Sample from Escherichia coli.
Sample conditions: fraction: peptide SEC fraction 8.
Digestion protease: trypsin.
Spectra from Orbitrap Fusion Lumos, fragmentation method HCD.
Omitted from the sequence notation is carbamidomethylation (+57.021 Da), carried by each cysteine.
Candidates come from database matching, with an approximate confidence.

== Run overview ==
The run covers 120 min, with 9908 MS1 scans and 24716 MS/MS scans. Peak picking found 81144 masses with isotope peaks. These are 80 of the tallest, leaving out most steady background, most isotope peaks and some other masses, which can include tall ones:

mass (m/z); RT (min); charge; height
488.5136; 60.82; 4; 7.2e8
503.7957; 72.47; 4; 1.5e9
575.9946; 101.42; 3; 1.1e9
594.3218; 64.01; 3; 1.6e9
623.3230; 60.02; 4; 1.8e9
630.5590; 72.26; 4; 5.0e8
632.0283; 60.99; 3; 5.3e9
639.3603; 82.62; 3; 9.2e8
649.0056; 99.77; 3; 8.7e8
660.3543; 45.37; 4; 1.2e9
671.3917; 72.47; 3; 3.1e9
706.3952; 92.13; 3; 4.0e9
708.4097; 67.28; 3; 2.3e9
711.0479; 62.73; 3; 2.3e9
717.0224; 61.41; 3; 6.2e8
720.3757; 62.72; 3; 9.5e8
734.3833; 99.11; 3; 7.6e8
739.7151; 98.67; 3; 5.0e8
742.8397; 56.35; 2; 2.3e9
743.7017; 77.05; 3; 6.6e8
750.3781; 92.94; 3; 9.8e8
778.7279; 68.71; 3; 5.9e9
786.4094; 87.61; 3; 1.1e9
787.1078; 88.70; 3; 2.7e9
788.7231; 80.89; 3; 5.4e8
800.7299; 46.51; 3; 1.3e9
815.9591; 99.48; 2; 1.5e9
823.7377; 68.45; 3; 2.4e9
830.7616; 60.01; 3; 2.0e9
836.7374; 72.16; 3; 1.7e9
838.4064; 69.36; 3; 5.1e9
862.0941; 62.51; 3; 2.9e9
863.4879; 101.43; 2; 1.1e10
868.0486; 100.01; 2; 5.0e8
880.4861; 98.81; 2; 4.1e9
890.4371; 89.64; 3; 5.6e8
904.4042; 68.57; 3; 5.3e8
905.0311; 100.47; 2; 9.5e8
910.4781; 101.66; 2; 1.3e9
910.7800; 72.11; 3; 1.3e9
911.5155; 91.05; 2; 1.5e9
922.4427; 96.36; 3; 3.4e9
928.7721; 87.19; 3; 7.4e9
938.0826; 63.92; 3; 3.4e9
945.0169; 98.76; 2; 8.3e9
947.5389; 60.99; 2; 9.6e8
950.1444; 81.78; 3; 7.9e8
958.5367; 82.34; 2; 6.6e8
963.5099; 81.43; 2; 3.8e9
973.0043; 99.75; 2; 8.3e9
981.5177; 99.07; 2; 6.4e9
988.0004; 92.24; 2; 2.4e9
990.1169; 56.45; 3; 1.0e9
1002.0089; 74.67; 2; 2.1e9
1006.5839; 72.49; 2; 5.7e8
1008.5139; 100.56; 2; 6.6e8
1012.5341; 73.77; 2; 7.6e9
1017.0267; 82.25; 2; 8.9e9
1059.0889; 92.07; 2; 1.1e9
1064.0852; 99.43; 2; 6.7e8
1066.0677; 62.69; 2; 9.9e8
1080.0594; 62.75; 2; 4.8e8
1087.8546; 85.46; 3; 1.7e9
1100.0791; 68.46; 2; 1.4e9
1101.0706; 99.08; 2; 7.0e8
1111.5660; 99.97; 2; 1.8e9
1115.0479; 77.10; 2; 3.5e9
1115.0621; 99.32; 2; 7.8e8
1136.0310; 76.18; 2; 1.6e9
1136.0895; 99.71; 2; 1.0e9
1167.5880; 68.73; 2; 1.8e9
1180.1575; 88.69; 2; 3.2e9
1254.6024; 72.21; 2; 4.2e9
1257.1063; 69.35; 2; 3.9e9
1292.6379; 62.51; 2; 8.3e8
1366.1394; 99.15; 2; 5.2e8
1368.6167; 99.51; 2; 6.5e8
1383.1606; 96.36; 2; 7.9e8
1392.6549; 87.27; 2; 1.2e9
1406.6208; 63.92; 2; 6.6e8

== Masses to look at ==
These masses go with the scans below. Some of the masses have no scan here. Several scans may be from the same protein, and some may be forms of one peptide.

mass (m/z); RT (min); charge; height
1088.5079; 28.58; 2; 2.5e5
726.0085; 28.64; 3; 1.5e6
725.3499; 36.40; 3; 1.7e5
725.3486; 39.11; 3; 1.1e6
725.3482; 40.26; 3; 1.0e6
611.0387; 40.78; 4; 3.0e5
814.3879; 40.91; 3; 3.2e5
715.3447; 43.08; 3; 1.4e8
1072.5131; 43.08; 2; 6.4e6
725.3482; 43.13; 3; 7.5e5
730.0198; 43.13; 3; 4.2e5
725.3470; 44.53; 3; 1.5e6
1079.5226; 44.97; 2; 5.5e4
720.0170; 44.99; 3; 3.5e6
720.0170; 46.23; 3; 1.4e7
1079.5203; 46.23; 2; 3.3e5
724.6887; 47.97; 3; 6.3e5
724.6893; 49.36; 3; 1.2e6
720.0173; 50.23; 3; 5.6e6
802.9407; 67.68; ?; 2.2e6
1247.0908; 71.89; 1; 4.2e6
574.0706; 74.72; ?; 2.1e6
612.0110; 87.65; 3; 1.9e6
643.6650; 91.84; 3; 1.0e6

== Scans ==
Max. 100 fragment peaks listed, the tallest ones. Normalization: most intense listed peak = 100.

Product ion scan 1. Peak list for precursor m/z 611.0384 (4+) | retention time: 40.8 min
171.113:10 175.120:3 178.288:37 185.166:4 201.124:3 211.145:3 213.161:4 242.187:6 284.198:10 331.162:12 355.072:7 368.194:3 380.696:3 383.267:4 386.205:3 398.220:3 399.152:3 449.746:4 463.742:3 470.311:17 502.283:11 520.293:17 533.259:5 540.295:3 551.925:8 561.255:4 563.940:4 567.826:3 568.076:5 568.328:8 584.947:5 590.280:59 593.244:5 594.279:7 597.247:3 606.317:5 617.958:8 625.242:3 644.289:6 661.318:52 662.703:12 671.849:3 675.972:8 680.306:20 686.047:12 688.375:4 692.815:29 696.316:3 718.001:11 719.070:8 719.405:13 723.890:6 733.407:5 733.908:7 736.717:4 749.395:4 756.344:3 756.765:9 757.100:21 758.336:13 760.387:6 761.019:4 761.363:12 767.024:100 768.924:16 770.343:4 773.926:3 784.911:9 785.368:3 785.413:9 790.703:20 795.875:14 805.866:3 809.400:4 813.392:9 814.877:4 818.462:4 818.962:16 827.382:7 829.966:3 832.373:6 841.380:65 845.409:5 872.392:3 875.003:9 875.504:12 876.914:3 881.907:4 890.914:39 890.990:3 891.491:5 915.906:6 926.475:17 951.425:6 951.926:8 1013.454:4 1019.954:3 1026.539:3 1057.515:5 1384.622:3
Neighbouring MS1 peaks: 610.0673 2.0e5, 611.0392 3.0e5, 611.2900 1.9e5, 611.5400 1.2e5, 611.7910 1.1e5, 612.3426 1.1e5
Peptide call: AAFLHASDIMPHTECVAGEEQK
Probability: 99%
Protein: Ribonuclease G (rng, P0A9J2)
Interpreted peaks: 767.024 y20+++, 841.380 b15++, 590.280 y5, 661.318 y6, 890.914 b16++, 692.815 y12++, 790.703 y21+++, 680.306 y18+++, 926.475 b9, 758.336 y13++, 331.162 y6++, 761.363 b14++, 718.001 y19+++, 171.113 internal-VA, 813.392 b8, 951.926 y17++ isotope, 617.958 b17+++, 594.279 b16+++, 915.906 y16++, 951.425 y17++, 832.373 b15-H2O++, 760.387 y7, 644.289 y11++, 1057.515 b10, 533.259 y4, 814.877 y14++, 561.255 b15+++, 881.907 b16-H2O++, 625.242 internal-PHTEC, 386.205 y3-H2O, 1019.954 y18++, 398.220 internal-FLH, 380.696 y7++, 805.866 y14-H2O++, 540.295 b5, 463.742 b9++, 1384.622 y12, 872.392 y15++

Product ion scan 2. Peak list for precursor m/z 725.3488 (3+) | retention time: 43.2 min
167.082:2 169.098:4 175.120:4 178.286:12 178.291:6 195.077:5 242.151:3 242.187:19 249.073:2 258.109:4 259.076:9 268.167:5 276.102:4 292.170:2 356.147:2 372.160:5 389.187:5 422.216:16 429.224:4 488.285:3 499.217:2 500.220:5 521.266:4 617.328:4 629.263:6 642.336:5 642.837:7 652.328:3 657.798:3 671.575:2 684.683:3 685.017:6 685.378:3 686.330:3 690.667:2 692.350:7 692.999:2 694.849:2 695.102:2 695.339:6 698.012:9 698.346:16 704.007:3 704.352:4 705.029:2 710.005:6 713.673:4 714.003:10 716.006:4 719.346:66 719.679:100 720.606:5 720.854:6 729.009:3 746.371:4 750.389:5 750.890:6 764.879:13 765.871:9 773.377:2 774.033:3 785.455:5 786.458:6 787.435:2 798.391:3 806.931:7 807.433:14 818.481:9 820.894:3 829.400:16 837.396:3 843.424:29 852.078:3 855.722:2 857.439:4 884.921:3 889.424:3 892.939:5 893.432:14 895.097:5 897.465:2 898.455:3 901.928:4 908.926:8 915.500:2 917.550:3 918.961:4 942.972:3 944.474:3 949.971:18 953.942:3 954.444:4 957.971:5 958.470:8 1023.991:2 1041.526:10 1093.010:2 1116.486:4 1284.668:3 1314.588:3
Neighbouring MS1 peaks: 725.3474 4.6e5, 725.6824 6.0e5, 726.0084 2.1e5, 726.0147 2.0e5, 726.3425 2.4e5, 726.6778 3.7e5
Peptide call: QM[Oxidation]LQEMGRE[Methyl]PTPEELAER
Probability: 45%
Not ruled out: QM[Oxidation]LQEMGR[Methyl]EPTPEELAER, 20%; another sequence or form, 35%
Too few site-determining ions to place the modification firmly.
Protein: RNA polymerase sigma factor RpoD (rpoD, P00579), if the peptide is right
Interpreted peaks (first sequence): 719.679 precursor-NH3+++, 719.346 precursor-H2O+++, 843.424 y7, 949.971 y16++, 422.216 y7++, 829.400 y14++, 893.432 y15++, 764.879 y13++, 1041.526 y9, 259.076 b2-NH3, 629.263 b5-NH3, 389.187 b3, 500.220 b4-NH3, 372.160 b3-NH3, 276.102 b2, 521.266 y9++, 617.328 y5, 258.109 internal-QE, 175.120 y1, 746.371 y6, 1116.486 b9-NH3, 242.151 internal-LQ, 488.285 y4, 1314.588 b11-NH3, 944.474 y8, 657.798 b11-NH3++, 820.894 y14-NH3++, 884.921 y15-NH3++, 356.147 internal-PEE

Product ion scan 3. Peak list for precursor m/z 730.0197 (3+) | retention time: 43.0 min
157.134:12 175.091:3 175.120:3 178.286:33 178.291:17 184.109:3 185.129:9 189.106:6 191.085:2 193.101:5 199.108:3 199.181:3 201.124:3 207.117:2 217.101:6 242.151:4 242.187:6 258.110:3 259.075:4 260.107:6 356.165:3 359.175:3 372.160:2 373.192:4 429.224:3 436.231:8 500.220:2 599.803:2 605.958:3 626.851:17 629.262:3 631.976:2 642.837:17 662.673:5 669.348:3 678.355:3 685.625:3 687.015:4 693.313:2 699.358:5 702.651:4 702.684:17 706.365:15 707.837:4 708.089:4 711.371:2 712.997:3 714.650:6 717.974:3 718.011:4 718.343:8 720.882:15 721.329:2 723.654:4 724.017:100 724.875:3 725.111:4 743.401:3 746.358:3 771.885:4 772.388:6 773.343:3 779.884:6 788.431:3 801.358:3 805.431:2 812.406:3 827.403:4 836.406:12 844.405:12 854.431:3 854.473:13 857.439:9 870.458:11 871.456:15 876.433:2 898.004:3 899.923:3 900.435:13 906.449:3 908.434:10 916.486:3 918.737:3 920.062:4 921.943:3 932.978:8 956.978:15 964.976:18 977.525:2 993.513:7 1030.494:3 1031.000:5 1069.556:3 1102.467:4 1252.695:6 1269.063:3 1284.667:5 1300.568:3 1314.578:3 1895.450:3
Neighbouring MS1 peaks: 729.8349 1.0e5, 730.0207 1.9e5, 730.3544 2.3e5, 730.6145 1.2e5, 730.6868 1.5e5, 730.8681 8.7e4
Peptide call: QM[Oxidation]LQEMGREPTPE[Methyl]ELAE[Methyl]R
Probability: 55%
Not ruled out: QMLQEM[Oxidation]GREPTPE[Methyl]ELAE[Methyl]R, 10%; QMLQEM[Oxidation]GREPTPEE[Methyl]LAE[Methyl]R, 10%; QMLQEM[Oxidation]GREPTPE[Methyl]E[Methyl]LAER, 10%
Too few site-determining ions to place the modification firmly.
Protein: RNA polymerase sigma factor RpoD (rpoD, P00579)
Interpreted peaks (first sequence): 724.017 precursor-H2O+++, 706.365 y12++, 871.456 y7, 956.978 y16++, 836.406 y14++, 436.231 y7++, 772.388 y13++ isotope, 1031.000 y17++ isotope, 259.075 b2-NH3, 1102.467 b9-NH3, 827.403 y14-H2O++, 771.885 y13++, 1300.568 b11-NH3, 629.262 b5-NH3, 1069.556 y9, 1030.494 y17++, 175.120 y1, 854.431 y7-NH3, 599.803 y10++, 372.160 b3-NH3, 500.220 b4-NH3

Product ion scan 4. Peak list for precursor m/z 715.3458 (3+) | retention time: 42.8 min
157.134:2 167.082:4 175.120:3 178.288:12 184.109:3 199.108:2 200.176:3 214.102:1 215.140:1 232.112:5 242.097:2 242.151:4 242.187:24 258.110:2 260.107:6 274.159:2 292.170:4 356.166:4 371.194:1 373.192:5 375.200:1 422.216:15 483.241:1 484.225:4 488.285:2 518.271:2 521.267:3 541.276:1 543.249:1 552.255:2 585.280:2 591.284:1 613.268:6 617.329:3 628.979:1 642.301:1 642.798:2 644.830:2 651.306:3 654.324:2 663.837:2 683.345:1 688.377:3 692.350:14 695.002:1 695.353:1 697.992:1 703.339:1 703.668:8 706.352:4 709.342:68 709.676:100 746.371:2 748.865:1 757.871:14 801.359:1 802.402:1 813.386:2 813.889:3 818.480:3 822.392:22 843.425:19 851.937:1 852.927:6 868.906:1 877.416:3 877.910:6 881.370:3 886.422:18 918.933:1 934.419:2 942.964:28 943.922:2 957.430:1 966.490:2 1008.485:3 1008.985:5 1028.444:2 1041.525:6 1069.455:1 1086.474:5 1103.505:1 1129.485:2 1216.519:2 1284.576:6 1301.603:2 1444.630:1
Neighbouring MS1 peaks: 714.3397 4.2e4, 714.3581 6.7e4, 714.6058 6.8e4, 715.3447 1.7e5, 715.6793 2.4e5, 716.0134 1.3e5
Peptide call: QMLQEMGREPTPEELAER
Probability: 99%
Protein: RNA polymerase sigma factor RpoD (rpoD, P00579)
Interpreted peaks: 709.676 precursor-NH3+++, 709.342 precursor-H2O+++, 942.964 y16++, 822.392 y14++, 843.425 y7, 886.422 y15++, 422.216 y7++, 757.871 y13++, 692.350 y12++, 260.107 b2, 1041.525 y9, 1284.576 b11-NH3, 877.910 y15-NH3++, 613.268 b5-NH3, 1008.985 y17++ isotope, 373.192 b3, 232.112 a2, 1086.474 b9-NH3, 356.166 b3-NH3, 242.151 internal-LQ, 484.225 b4-NH3, 617.329 y5, 651.306 b11++, 813.889 y14-H2O++ isotope, 877.416 y15-H2O++, 1008.485 y17++, 521.267 y9++, 175.120 y1, 746.371 y6, 813.386 y14-H2O++, 242.097 b2-H2O, 258.110 internal-QE, 1301.603 b11, 488.285 y4, 663.837 y11++, 199.108 internal-PT, 552.255 b9++, 642.798 b11-NH3++, 957.430 b8-NH3, 371.194 internal-LQE, 642.301 b11-H2O++, 683.345 y12-H2O++, 375.200 y3, 591.284 y15+++, 543.249 b9-H2O++, 483.241 b4-H2O, 1103.505 b9, 628.979 y16+++, 748.865 y13-H2O++

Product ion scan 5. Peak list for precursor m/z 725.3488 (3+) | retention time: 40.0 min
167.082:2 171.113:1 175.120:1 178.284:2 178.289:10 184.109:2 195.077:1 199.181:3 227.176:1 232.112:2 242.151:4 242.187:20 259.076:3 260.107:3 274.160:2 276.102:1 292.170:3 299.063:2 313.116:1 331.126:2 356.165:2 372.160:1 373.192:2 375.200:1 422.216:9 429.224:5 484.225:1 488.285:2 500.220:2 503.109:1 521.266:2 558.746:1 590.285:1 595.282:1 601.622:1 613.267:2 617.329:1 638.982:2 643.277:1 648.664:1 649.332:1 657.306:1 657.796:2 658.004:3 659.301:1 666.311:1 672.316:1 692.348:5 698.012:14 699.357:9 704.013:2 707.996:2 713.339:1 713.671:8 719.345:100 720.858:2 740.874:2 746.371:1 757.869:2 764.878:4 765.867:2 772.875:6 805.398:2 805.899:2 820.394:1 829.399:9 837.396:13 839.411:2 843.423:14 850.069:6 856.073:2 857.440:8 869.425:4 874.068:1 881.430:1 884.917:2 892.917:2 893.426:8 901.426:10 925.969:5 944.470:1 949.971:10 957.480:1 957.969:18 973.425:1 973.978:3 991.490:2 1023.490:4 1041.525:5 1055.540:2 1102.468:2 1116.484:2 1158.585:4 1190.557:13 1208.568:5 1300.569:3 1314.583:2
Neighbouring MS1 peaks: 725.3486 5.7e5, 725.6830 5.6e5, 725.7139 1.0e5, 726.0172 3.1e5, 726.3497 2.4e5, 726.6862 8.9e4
Compared with scan 4, the neutral mass is about 30.01 Da heavier. Recurring here: that scan's y3, y4, y5, y6, y7, y7++, y9 and y9++. Shifted by that mass, divided by the ion's charge: scan 4's b11++ to 666.311, y13++ to 772.875, y14++ to 837.396, y15++ to 901.426, y16++ to 957.969.
Peptide call: QMLQEM[Oxidation]GRE[Methyl]PTPEELAER
Probability: 80%
Not ruled out: QMLQEM[Oxidation]GR[Methyl]EPTPEELAER, 10%; another sequence or form, 10%
Too few site-determining ions to place the modification firmly.
Protein: RNA polymerase sigma factor RpoD (rpoD, P00579)
Interpreted peaks (first sequence): 719.345 precursor-H2O+++, 957.969 y16++, 843.423 y7, 837.396 y14++, 901.426 y15++, 699.357 y12++, 422.216 y7++, 772.875 y13++, 925.969 y16-CH4SO++, 1041.525 y9, 1023.490 y17++, 242.151 internal-LQ, 869.425 y15-CH4SO++, 260.107 b2, 638.982 y16+++, 1314.583 b11-NH3, 892.917 y15-NH3++, 373.192 b3, 232.112 a2, 1116.484 b9-NH3, 704.013 precursor-CH4SO+++, 488.285 y4, 521.266 y9++, 805.899 y14-CH4SO++ isotope, 805.398 y14-CH4SO++, 356.165 b3-NH3, 657.796 b11-NH3++, 740.874 y13-CH4SO++, 613.267 b5-NH3, 991.490 y17-CH4SO++, 558.746 b9-NH3++, 657.306 b11-H2O++, 617.329 y5, 666.311 b11++, 175.120 y1, 944.470 y8, 973.425 b8-NH3, 375.200 y3, 484.225 b4-NH3, 746.371 y6

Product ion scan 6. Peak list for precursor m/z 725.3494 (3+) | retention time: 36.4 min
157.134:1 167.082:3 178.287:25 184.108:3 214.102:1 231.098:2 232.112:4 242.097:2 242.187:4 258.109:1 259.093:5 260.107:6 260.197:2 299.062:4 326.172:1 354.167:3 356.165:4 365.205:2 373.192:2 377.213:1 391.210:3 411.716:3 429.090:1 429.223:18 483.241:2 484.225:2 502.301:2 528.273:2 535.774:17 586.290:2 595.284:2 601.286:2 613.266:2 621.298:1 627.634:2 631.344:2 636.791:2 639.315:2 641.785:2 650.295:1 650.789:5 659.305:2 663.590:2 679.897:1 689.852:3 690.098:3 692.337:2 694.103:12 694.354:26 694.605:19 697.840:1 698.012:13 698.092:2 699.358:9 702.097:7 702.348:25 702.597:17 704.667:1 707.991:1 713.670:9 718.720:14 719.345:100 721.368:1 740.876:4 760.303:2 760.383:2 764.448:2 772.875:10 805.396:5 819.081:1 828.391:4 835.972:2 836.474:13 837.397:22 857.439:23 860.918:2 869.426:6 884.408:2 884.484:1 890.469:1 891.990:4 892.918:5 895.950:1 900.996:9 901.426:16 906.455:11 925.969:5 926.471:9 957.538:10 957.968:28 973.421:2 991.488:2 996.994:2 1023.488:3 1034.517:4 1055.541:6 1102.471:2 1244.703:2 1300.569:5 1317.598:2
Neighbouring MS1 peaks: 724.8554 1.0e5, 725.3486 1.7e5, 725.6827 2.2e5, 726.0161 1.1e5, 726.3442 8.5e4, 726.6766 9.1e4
Relative to scan 4, this peptide measures about 30.01 Da heavier. The peaks in common include that scan's b2 and b3. Shifted by that mass, divided by the ion's charge: that scan's y13++ to 772.875, y14++ to 837.397, y15++ to 901.426, y15+++ to 601.286, y16++ to 957.968.
Peptide call: QMLQEM[Oxidation]GREPTPEELAE[Methyl]R
Probability: 80%
Not ruled out: QMLQEM[Oxidation]GREPTPEE[Methyl]LAER, 5%; another sequence or form, 15%
Too few site-determining ions to place the modification firmly.
Protein: RNA polymerase sigma factor RpoD (rpoD, P00579)
Interpreted peaks (first sequence): 719.345 precursor-H2O+++, 957.968 y16++, 857.439 y7, 837.397 y14++, 429.223 y7++, 901.426 y15++, 772.875 y13++, 926.471 y16-CH4SO++ isotope, 699.358 y12++, 1055.541 y9, 869.426 y15-CH4SO++, 260.107 b2, 805.396 y14-CH4SO++, 925.969 y16-CH4SO++, 1300.569 b11-NH3, 892.918 y15-NH3++, 650.789 b11-NH3++, 259.093 internal-EE, 356.165 b3-NH3, 740.876 y13-CH4SO++, 232.112 a2, 828.391 y14-H2O++, 1023.488 y17++, 373.192 b3, 659.305 b11++, 1317.598 b11, 528.273 y9++, 1102.471 b9-NH3, 613.266 b5-NH3, 502.301 y4, 231.098 internal-EE-CO, 242.097 b2-H2O, 601.286 y15+++, 991.488 y17-CH4SO++, 760.383 y6, 631.344 y5, 884.408 b15-H2O++, 484.225 b4-NH3, 483.241 b4-H2O, 760.303 b6-NH3, 973.421 b8-NH3, 650.295 b11-H2O++, 258.109 internal-QE

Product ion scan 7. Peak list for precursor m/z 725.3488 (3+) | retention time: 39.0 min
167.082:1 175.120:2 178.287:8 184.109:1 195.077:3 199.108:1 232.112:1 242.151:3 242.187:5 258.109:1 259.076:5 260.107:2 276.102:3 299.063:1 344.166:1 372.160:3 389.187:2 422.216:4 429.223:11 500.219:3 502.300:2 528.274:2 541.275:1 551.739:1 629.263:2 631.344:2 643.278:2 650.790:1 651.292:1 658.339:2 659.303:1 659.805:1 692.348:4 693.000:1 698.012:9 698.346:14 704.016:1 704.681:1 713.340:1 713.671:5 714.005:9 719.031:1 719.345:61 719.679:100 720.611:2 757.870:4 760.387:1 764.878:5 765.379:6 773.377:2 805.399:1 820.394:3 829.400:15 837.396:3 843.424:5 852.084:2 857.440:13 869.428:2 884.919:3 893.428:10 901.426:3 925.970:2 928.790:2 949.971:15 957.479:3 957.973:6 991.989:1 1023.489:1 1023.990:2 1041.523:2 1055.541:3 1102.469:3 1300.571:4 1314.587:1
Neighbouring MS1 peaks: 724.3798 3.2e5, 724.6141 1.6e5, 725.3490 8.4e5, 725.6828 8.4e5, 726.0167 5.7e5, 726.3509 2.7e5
Peptide call: QM[Oxidation]LQEMGREPTPEELAE[Methyl]R
Probability: 80%
Not ruled out: another sequence or form, 20%
Protein: RNA polymerase sigma factor RpoD (rpoD, P00579), if the peptide is right
Interpreted peaks: 719.679 precursor-NH3+++, 719.345 precursor-H2O+++, 829.400 y14++, 949.971 y16++, 857.440 y7, 429.223 y7++, 765.379 y13++ isotope, 259.076 b2-NH3, 764.878 y13++, 1300.571 b11-NH3, 1055.541 y9, 500.219 b4-NH3, 276.102 b2, 372.160 b3-NH3, 884.919 y15-NH3++, 1102.469 b9-NH3, 242.151 internal-LQ, 820.394 y14-H2O++, 1023.990 y17++ isotope, 631.344 y5, 629.263 b5-NH3, 389.187 b3, 528.274 y9++, 175.120 y1, 502.300 y4, 704.016 precursor-CH4SO+++, 659.805 b11++ isotope, 651.292 b11-NH3++ isotope, 650.790 b11-NH3++, 1023.489 y17++, 659.303 b11++, 199.108 internal-PT, 760.387 y6, 551.739 b9-NH3++, 258.109 internal-QE

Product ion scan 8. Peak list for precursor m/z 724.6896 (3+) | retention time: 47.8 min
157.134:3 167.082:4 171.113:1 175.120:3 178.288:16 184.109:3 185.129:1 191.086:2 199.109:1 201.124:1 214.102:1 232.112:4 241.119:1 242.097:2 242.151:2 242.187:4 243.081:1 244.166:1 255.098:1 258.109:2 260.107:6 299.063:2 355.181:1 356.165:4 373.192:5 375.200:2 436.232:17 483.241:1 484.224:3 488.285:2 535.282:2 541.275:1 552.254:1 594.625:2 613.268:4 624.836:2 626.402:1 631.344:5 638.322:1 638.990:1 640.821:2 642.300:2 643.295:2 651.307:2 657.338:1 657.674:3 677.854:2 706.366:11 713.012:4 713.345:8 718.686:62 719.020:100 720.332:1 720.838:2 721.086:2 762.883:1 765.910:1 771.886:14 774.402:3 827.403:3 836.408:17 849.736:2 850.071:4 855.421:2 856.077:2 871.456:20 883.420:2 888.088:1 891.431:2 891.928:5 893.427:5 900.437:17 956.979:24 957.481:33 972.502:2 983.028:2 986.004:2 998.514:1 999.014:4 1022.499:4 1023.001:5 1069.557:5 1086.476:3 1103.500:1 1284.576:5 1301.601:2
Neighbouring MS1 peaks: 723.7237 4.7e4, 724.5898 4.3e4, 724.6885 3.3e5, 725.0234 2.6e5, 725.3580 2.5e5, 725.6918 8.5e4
Compared with scan 4, the neutral mass is about 28.03 Da heavier. Shared peaks include scan 4's b3, b9, b9++, b11, b11++, y1, y3 and y4. Shifted by that mass, divided by the ion's charge: that scan's y6 to 774.402, y7 to 871.456, y7++ to 436.232, y9 to 1069.557, y9++ to 535.282.
Peptide call: QMLQEMGREPTPE[Methyl]E[Methyl]LAER
Probability: 90%
Protein: RNA polymerase sigma factor RpoD (rpoD, P00579)
Interpreted peaks: 719.020 precursor-NH3+++, 718.686 precursor-H2O+++, 957.481 y16++ isotope, 956.979 y16++, 871.456 y7, 436.232 y7++, 836.408 y14++, 900.437 y15++, 771.886 y13++, 706.366 y12++, 260.107 b2, 1023.001 y17++ isotope, 373.192 b3, 891.928 y15-NH3++, 1069.557 y9, 1284.576 b11-NH3, 631.344 y5, 232.112 a2, 613.268 b5-NH3, 1022.499 y17++, 356.165 b3-NH3, 175.120 y1, 1086.476 b9-NH3, 827.403 y14-H2O++, 774.402 y6, 157.134 internal-LA-CO, 484.224 b4-NH3, 651.307 b11++, 258.109 internal-QE, 242.151 internal-LQ, 1301.601 b11, 972.502 y8, 891.431 y15-H2O++, 375.200 y3, 242.097 b2-H2O, 642.300 b11-H2O++, 488.285 y4, 535.282 y9++, 677.854 y11++, 355.181 b3-H2O, 185.129 internal-LA, 552.254 b9++, 483.241 b4-H2O, 199.109 internal-PT, 638.322 y16+++, 1103.500 b9, 762.883 y13-H2O++, 241.119 internal-PE[Methyl], 243.081 b2-NH3, 171.113 internal-PT-CO

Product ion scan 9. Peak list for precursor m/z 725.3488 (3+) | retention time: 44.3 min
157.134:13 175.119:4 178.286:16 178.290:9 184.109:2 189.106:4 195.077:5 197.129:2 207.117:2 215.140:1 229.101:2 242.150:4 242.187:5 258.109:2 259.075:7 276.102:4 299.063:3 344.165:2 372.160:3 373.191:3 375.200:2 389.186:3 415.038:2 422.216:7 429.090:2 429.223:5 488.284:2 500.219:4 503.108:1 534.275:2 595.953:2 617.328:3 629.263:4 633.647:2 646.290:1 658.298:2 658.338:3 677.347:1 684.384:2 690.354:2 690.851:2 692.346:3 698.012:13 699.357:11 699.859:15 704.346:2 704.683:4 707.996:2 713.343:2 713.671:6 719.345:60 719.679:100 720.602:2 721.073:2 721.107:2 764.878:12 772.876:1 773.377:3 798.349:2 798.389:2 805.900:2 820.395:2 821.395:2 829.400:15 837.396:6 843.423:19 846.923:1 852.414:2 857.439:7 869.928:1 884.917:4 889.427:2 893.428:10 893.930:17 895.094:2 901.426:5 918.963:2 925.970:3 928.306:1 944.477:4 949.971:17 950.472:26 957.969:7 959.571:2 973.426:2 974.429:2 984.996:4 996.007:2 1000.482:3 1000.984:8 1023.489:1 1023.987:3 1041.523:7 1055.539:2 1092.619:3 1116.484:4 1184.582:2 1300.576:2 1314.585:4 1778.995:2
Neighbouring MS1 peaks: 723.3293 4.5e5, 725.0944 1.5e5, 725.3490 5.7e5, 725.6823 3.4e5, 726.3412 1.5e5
Relative to scan 8, the neutral mass is about 1.98 Da heavier. Shared peaks include that scan's y1, y3 and y4. Moved by the same mass, divided by the ion's charge: scan 8's y17++ to 1023.489.
Peptide call: QM[Oxidation]LQEMGRE[Methyl]PTPEELAER
Probability: 90%
Protein: RNA polymerase sigma factor RpoD (rpoD, P00579)
Interpreted peaks: 719.679 precursor-NH3+++, 719.345 precursor-H2O+++, 950.472 y16++ isotope, 843.423 y7, 949.971 y16++, 893.930 y15++ isotope, 829.400 y14++, 699.859 y12++ isotope, 764.878 y13++, 699.357 y12++, 893.428 y15++, 422.216 y7++, 1041.523 y9, 259.075 b2-NH3, 944.477 y8, 629.263 b5-NH3, 276.102 b2, 500.219 b4-NH3, 175.119 y1, 1116.484 b9-NH3, 884.917 y15-NH3++, 242.150 internal-LQ, 1314.585 b11-NH3, 389.186 b3, 617.328 y5, 372.160 b3-NH3, 1023.987 y17++ isotope, 690.851 y12-H2O++ isotope, 488.284 y4, 974.429 b8-NH3 isotope, 258.109 internal-QE, 1184.582 y10, 820.395 y14-H2O++, 973.426 b8-NH3, 375.200 y3, 595.953 y15+++, 633.647 y16+++, 690.354 y12-H2O++, 646.290 b5, 1023.489 y17++

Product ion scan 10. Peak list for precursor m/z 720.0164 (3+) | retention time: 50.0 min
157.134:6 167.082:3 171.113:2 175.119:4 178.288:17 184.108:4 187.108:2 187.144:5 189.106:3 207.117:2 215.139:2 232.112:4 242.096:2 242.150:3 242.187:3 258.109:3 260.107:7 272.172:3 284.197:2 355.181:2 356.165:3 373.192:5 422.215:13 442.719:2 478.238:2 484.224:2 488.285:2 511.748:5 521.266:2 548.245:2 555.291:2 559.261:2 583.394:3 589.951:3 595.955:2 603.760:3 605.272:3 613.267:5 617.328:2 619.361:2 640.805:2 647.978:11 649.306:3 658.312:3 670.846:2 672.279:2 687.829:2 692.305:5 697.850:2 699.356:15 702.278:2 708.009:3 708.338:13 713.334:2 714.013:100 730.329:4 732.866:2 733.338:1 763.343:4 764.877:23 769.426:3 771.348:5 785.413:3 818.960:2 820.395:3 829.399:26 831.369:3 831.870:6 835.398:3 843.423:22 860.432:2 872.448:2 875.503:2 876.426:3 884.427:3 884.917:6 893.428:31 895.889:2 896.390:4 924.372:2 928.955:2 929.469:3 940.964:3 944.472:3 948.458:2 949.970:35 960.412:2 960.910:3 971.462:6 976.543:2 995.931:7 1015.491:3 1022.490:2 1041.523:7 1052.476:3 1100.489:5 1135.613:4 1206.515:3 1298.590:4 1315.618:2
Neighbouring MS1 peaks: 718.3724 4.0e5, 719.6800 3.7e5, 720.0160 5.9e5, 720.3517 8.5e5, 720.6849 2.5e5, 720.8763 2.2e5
Against scan 8, this peptide measures about 14.02 Da lighter. Shared peaks include scan 8's b2, b3, y1 and y4. Moved by the same mass, divided by the ion's charge: scan 8's y5 to 617.328, y11++ to 670.846, y12++ to 699.356, y13++ to 764.877, y14++ to 829.399.
Peptide call: QMLQEMGRE[Methyl]PTPEELAER
Probability: 50%
Not ruled out: QMLQEMGR[Methyl]EPTPEELAER, 40%
Too few site-determining ions to place the modification firmly.
Protein: RNA polymerase sigma factor RpoD (rpoD, P00579)
Interpreted peaks (first sequence): 714.013 precursor-H2O+++, 949.970 y16++, 893.428 y15++, 829.399 y14++, 764.877 y13++, 843.423 y7, 699.356 y12++, 422.215 y7++, 1041.523 y9, 260.107 b2, 884.917 y15-NH3++, 613.267 b5-NH3, 1100.489 b9-NH3, 373.192 b3, 232.112 a2, 1298.590 b11-NH3, 175.119 y1, 944.472 y8, 356.165 b3-NH3, 884.427 y15-H2O++, 820.395 y14-H2O++, 1015.491 y17++, 658.312 b11++, 649.306 b11-H2O++, 258.109 internal-QE, 940.964 y16-H2O++, 242.150 internal-LQ, 242.096 b2-H2O, 595.955 y15+++, 521.266 y9++, 484.224 b4-NH3, 1315.618 b11, 617.328 y5, 559.261 b9++, 355.181 b3-H2O, 488.285 y4, 670.846 y11++

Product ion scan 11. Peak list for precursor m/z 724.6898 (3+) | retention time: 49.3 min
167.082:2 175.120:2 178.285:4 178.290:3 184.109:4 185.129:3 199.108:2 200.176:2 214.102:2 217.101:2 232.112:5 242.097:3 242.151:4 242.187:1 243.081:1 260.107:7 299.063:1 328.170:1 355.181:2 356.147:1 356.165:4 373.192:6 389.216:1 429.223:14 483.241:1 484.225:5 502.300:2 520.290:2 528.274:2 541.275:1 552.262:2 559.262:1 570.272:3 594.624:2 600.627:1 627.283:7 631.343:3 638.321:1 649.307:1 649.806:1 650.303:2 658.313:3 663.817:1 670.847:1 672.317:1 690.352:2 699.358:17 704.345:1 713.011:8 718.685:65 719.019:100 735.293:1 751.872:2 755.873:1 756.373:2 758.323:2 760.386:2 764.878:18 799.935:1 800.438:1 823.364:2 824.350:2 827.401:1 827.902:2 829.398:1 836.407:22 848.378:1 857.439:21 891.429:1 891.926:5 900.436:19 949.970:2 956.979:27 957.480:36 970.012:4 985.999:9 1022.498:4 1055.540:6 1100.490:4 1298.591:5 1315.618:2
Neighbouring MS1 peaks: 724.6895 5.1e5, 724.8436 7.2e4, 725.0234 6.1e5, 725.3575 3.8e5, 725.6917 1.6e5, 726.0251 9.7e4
The same precursor as scan 8, but 2 min later. A modification may sit on another residue here, which would move the fragments between the two sites. Shared peaks include scan 8's b3, y1, y5, y14++, y15++, y16++, y16+++ and y17++.
Peptide call: QMLQE[Methyl]MGREPTPEELAE[Methyl]R
Probability: 90%
Protein: RNA polymerase sigma factor RpoD (rpoD, P00579)
Interpreted peaks: 719.019 precursor-NH3+++, 718.685 precursor-H2O+++, 957.480 y16++ isotope, 956.979 y16++, 836.407 y14++, 857.439 y7, 900.436 y15++, 764.878 y13++, 699.358 y12++, 429.223 y7++, 260.107 b2, 627.283 b5-NH3, 373.192 b3, 1055.540 y9, 1298.591 b11-NH3, 484.225 b4-NH3, 232.112 a2, 891.926 y15-NH3++, 242.151 internal-LQ, 1100.490 b9-NH3, 1022.498 y17++, 356.165 b3-NH3, 185.129 internal-LA, 242.097 b2-H2O, 631.343 y5, 658.313 b11++, 175.120 y1, 760.386 y6, 502.300 y4, 528.274 y9++, 1315.618 b11, 199.108 internal-PT, 355.181 b3-H2O, 690.352 y12-H2O++, 827.902 y14-H2O++ isotope, 650.303 b11-NH3++ isotope, 758.323 b6-NH3, 756.373 y13-H2O++ isotope, 891.429 y15-H2O++, 389.216 y3, 827.401 y14-H2O++, 670.847 y11++, 638.321 y16+++, 649.806 b11-NH3++, 243.081 b2-NH3, 649.307 b11-H2O++, 755.873 y13-H2O++, 483.241 b4-H2O, 600.627 y15+++, 356.147 internal-PEE, 559.262 b9++

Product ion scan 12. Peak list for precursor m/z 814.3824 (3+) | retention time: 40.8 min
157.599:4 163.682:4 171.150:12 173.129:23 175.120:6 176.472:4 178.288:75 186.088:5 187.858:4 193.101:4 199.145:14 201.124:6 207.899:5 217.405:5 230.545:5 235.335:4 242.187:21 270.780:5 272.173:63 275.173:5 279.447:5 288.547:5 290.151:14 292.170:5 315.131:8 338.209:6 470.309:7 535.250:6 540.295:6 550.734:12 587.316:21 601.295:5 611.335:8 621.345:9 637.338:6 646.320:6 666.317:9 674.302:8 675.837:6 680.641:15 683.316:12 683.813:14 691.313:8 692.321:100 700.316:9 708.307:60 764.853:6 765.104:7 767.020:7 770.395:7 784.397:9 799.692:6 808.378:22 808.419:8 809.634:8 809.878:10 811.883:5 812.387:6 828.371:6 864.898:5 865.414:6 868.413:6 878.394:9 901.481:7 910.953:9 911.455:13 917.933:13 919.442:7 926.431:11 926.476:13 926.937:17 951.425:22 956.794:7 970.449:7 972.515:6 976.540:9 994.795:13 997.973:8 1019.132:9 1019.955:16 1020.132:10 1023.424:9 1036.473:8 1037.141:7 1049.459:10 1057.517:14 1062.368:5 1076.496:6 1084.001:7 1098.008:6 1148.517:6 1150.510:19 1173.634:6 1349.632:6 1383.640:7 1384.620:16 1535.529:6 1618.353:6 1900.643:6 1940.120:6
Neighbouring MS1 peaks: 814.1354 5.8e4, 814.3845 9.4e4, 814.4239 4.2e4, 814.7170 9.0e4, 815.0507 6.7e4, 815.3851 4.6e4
The same neutral mass as scan 1, in a different charge state and at about the same time. Recurring here: scan 1's b5, b9, b10, y12, y17++, y18++ and y20+++.
Peptide call: AAFLHASDIMPHTECVAGEEQK
Probability: 90%
Protein: Ribonuclease G (rng, P0A9J2)
Interpreted peaks: 808.378 precursor-H2O+++, 951.425 y17++, 1150.510 y10, 926.937 b17++ isotope, 1384.620 y12, 1019.955 y18++, 290.151 b3, 683.813 y12-H2O++, 1057.517 b10, 926.476 b9, 926.431 b17++, 1049.459 y9, 611.335 b6, 767.020 y20+++, 540.295 b5, 646.320 b12++, 1076.496 y19++, 275.173 y2

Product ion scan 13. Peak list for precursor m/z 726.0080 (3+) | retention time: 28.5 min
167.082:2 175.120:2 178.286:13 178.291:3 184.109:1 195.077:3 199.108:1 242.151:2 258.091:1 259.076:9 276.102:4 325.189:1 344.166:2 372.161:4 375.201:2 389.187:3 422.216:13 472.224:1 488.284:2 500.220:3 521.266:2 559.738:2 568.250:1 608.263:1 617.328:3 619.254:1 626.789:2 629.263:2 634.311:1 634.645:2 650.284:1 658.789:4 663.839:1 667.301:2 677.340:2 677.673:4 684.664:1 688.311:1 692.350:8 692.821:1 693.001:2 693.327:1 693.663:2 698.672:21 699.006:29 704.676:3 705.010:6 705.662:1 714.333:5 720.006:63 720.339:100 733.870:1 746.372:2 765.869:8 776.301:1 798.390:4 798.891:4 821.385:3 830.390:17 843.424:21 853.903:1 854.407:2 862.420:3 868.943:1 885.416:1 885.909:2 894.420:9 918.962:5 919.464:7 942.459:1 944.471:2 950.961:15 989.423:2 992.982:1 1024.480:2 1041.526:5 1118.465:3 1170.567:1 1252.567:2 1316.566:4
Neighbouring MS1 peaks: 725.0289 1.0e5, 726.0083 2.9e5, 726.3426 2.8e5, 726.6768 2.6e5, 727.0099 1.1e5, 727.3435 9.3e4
Against scan 9, the neutral mass is about 1.98 Da heavier. The peaks in common include scan 9's y1, y3, y4, y5, y7, y7++, y8 and y9. Shifted by that mass, divided by the ion's charge: that scan's y13++ to 765.869, y14++ to 830.390, y15++ to 894.420, y16++ to 950.961, y16+++ to 634.311.
Peptide call: QM[Oxidation]LQEM[Oxidation]GREPTPEELAER
Probability: 99%
Protein: RNA polymerase sigma factor RpoD (rpoD, P00579)
Interpreted peaks: 720.339 precursor-NH3+++, 720.006 precursor-H2O+++, 843.424 y7, 830.390 y14++, 950.961 y16++, 422.216 y7++, 894.420 y15++, 259.076 b2-NH3, 765.869 y13++, 692.350 y12++, 919.464 y16-CH4SO++ isotope, 705.010 precursor-CH4SO+++ isotope, 1041.526 y9, 918.962 y16-CH4SO++, 372.161 b3-NH3, 798.891 y14-CH4SO++ isotope, 658.789 b11-NH3++, 276.102 b2, 1316.566 b11-NH3, 798.390 y14-CH4SO++, 704.676 precursor-CH4SO+++, 1118.465 b9-NH3, 821.385 y14-H2O++, 500.220 b4-NH3, 389.187 b3, 862.420 y15-CH4SO++, 617.328 y5, 944.471 y8, 885.909 y15-NH3++, 521.266 y9++, 629.263 b5-NH3, 1024.480 y17++, 634.645 y16+++ isotope, 175.120 y1, 375.201 y3, 746.372 y6, 559.738 b9-NH3++, 989.423 b8-NH3, 667.301 b11++, 488.284 y4, 242.151 internal-LQ, 733.870 y13-CH4SO++, 776.301 b6-NH3, 663.839 y11++, 258.091 b2-H2O, 885.416 y15-H2O++, 568.250 b9++, 634.311 y16+++, 325.189 b3-CH4SO, 608.263 b10-NH3++, 199.108 internal-PT, 1170.567 y10

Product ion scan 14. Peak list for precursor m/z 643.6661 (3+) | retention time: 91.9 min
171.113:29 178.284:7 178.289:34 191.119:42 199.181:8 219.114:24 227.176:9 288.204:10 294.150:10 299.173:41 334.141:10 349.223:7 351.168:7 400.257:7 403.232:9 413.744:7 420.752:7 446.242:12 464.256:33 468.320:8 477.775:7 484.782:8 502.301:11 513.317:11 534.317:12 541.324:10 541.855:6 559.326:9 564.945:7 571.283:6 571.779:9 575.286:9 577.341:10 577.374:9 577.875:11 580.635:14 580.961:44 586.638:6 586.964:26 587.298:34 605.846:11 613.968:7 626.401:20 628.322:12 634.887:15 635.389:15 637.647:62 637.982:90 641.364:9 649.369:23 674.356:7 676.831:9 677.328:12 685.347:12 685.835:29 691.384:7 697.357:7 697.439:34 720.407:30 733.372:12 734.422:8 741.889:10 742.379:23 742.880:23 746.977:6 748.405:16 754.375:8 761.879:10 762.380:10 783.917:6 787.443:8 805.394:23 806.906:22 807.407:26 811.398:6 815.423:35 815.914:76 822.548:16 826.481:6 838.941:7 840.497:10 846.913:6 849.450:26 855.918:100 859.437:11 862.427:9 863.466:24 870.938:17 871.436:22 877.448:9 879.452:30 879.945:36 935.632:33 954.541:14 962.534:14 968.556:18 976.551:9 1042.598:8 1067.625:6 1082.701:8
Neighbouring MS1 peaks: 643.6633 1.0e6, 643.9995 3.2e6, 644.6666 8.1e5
Peptide call: unknown

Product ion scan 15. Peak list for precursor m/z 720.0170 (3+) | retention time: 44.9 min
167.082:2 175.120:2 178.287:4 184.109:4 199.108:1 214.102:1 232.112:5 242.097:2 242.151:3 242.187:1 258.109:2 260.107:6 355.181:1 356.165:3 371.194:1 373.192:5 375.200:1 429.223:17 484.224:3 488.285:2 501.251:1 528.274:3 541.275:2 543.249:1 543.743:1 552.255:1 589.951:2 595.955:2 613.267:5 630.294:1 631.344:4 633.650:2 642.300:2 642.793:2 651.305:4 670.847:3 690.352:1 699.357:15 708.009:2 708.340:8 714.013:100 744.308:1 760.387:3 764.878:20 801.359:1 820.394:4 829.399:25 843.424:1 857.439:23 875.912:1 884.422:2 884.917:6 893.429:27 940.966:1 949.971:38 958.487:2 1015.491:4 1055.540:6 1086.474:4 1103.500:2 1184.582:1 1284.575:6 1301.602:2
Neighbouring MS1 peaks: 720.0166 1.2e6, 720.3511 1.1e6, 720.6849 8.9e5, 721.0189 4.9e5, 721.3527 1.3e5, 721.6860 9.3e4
Relative to scan 8, this peptide measures about 14.02 Da lighter. Recurring here: scan 8's b9, b9++, b11, b11++, y1, y3, y4 and y5. Moved by the same mass, divided by the ion's charge: scan 8's y6 to 760.387, y7 to 857.439, y7++ to 429.223, y8 to 958.487, y9 to 1055.540.
Peptide call: QMLQEMGREPTPEE[Methyl]LAER
Probability: 85%
Not ruled out: another sequence or form, 15%
Protein: RNA polymerase sigma factor RpoD (rpoD, P00579)
Interpreted peaks: 714.013 precursor-H2O+++, 949.971 y16++, 893.429 y15++, 829.399 y14++, 857.439 y7, 764.878 y13++, 429.223 y7++, 699.357 y12++, 1055.540 y9, 1284.575 b11-NH3, 260.107 b2, 884.917 y15-NH3++, 373.192 b3, 613.267 b5-NH3, 232.112 a2, 1086.474 b9-NH3, 651.305 b11++, 820.394 y14-H2O++, 1015.491 y17++, 631.344 y5, 528.274 y9++, 356.165 b3-NH3, 484.224 b4-NH3, 242.151 internal-LQ, 760.387 y6, 670.847 y11++, 1301.602 b11, 642.793 b11-NH3++, 242.097 b2-H2O, 642.300 b11-H2O++, 958.487 y8, 633.650 y16+++, 884.422 y15-H2O++, 175.120 y1, 1103.500 b9, 488.285 y4, 258.109 internal-QE, 595.955 y15+++, 630.294 b5, 690.352 y12-H2O++, 1184.582 y10, 543.743 b9-NH3++, 543.249 b9-H2O++, 744.308 b6-NH3, 501.251 b4, 355.181 b3-H2O, 552.255 b9++, 375.200 y3, 199.108 internal-PT, 940.966 y16-H2O++, 371.194 internal-LQE

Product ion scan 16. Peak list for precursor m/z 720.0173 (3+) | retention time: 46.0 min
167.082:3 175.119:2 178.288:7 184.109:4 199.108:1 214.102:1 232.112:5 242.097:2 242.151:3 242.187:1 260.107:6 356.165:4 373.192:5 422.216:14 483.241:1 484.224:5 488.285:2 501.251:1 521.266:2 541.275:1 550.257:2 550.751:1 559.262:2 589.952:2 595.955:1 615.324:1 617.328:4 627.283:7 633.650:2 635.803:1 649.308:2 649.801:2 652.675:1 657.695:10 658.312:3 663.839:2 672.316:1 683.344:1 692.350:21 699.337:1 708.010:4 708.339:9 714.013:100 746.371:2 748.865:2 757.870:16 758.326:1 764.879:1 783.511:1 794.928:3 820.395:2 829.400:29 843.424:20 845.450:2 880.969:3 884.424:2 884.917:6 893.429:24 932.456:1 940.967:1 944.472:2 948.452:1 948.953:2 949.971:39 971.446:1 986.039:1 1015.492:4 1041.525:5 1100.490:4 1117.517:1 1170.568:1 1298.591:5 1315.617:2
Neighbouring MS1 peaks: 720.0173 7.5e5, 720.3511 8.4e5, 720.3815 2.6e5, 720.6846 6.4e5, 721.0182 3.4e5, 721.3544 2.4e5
The same precursor as scan 15. A modification may sit on another residue here, which would move the fragments between the two sites. The peaks in common include that scan's y1, y4, y14++, y15++, y15+++, y16++, y16+++ and y17++.
Peptide call: QMLQE[Methyl]MGREPTPEELAER
Probability: 90%
Protein: RNA polymerase sigma factor RpoD (rpoD, P00579)
Interpreted peaks: 714.013 precursor-H2O+++, 949.971 y16++, 829.400 y14++, 893.429 y15++, 692.350 y12++, 843.424 y7, 757.870 y13++, 422.216 y7++, 627.283 b5-NH3, 884.917 y15-NH3++, 260.107 b2, 1298.591 b11-NH3, 1041.525 y9, 373.192 b3, 484.224 b4-NH3, 232.112 a2, 1015.492 y17++, 1100.490 b9-NH3, 356.165 b3-NH3, 617.328 y5, 242.151 internal-LQ, 658.312 b11++, 521.266 y9++, 820.395 y14-H2O++, 242.097 b2-H2O, 175.119 y1, 944.472 y8, 488.285 y4, 649.308 b11-H2O++, 884.424 y15-H2O++, 1315.617 b11, 649.801 b11-NH3++, 748.865 y13-H2O++, 559.262 b9++, 633.650 y16+++, 746.371 y6, 550.257 b9-H2O++, 663.839 y11++, 1117.517 b9, 595.955 y15+++, 758.326 b6-NH3, 683.344 y12-H2O++, 971.446 b8-NH3, 1170.568 y10, 501.251 b4, 550.751 b9-NH3++, 483.241 b4-H2O, 940.967 y16-H2O++, 199.108 internal-PT

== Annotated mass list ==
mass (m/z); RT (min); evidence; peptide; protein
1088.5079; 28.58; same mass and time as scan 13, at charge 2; QM[Oxidation]LQEM[Oxidation]GREPTPEELAER; rpoD
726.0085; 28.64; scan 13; QM[Oxidation]LQEM[Oxidation]GREPTPEELAER; rpoD
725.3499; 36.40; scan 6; QMLQEM[Oxidation]GREPTPEELAE[Methyl]R (site uncertain); rpoD
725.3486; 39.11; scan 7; QM[Oxidation]LQEMGREPTPEELAE[Methyl]R (uncertain); rpoD, if the peptide is right
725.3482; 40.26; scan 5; QMLQEM[Oxidation]GRE[Methyl]PTPEELAER (site uncertain); rpoD
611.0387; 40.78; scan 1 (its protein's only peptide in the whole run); AAFLHASDIMPHTECVAGEEQK; rng (rests on one peptide)
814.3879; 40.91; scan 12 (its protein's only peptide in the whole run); AAFLHASDIMPHTECVAGEEQK; rng (rests on one peptide)
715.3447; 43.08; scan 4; QMLQEMGREPTPEELAER; rpoD
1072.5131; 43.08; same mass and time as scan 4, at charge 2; QMLQEMGREPTPEELAER; rpoD
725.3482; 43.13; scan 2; QM[Oxidation]LQEMGRE[Methyl]PTPEELAER (only a guess); rpoD, if the peptide is right
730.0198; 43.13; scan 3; QM[Oxidation]LQEMGREPTPE[Methyl]ELAE[Methyl]R (site uncertain); rpoD
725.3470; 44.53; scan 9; QM[Oxidation]LQEMGRE[Methyl]PTPEELAER; rpoD
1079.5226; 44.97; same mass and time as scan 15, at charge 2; QMLQEMGREPTPEE[Methyl]LAER; rpoD
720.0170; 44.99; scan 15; QMLQEMGREPTPEE[Methyl]LAER; rpoD
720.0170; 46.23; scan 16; QMLQE[Methyl]MGREPTPEELAER; rpoD
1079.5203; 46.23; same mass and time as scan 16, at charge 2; QMLQE[Methyl]MGREPTPEELAER; rpoD
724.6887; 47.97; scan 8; QMLQEMGREPTPE[Methyl]E[Methyl]LAER; rpoD
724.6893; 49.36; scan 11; QMLQE[Methyl]MGREPTPEELAE[Methyl]R; rpoD
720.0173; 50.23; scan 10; QMLQEMGRE[Methyl]PTPEELAER (site uncertain); rpoD
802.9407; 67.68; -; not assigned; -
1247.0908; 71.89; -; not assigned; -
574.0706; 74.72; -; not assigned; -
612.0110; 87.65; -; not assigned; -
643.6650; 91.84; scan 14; not assigned; -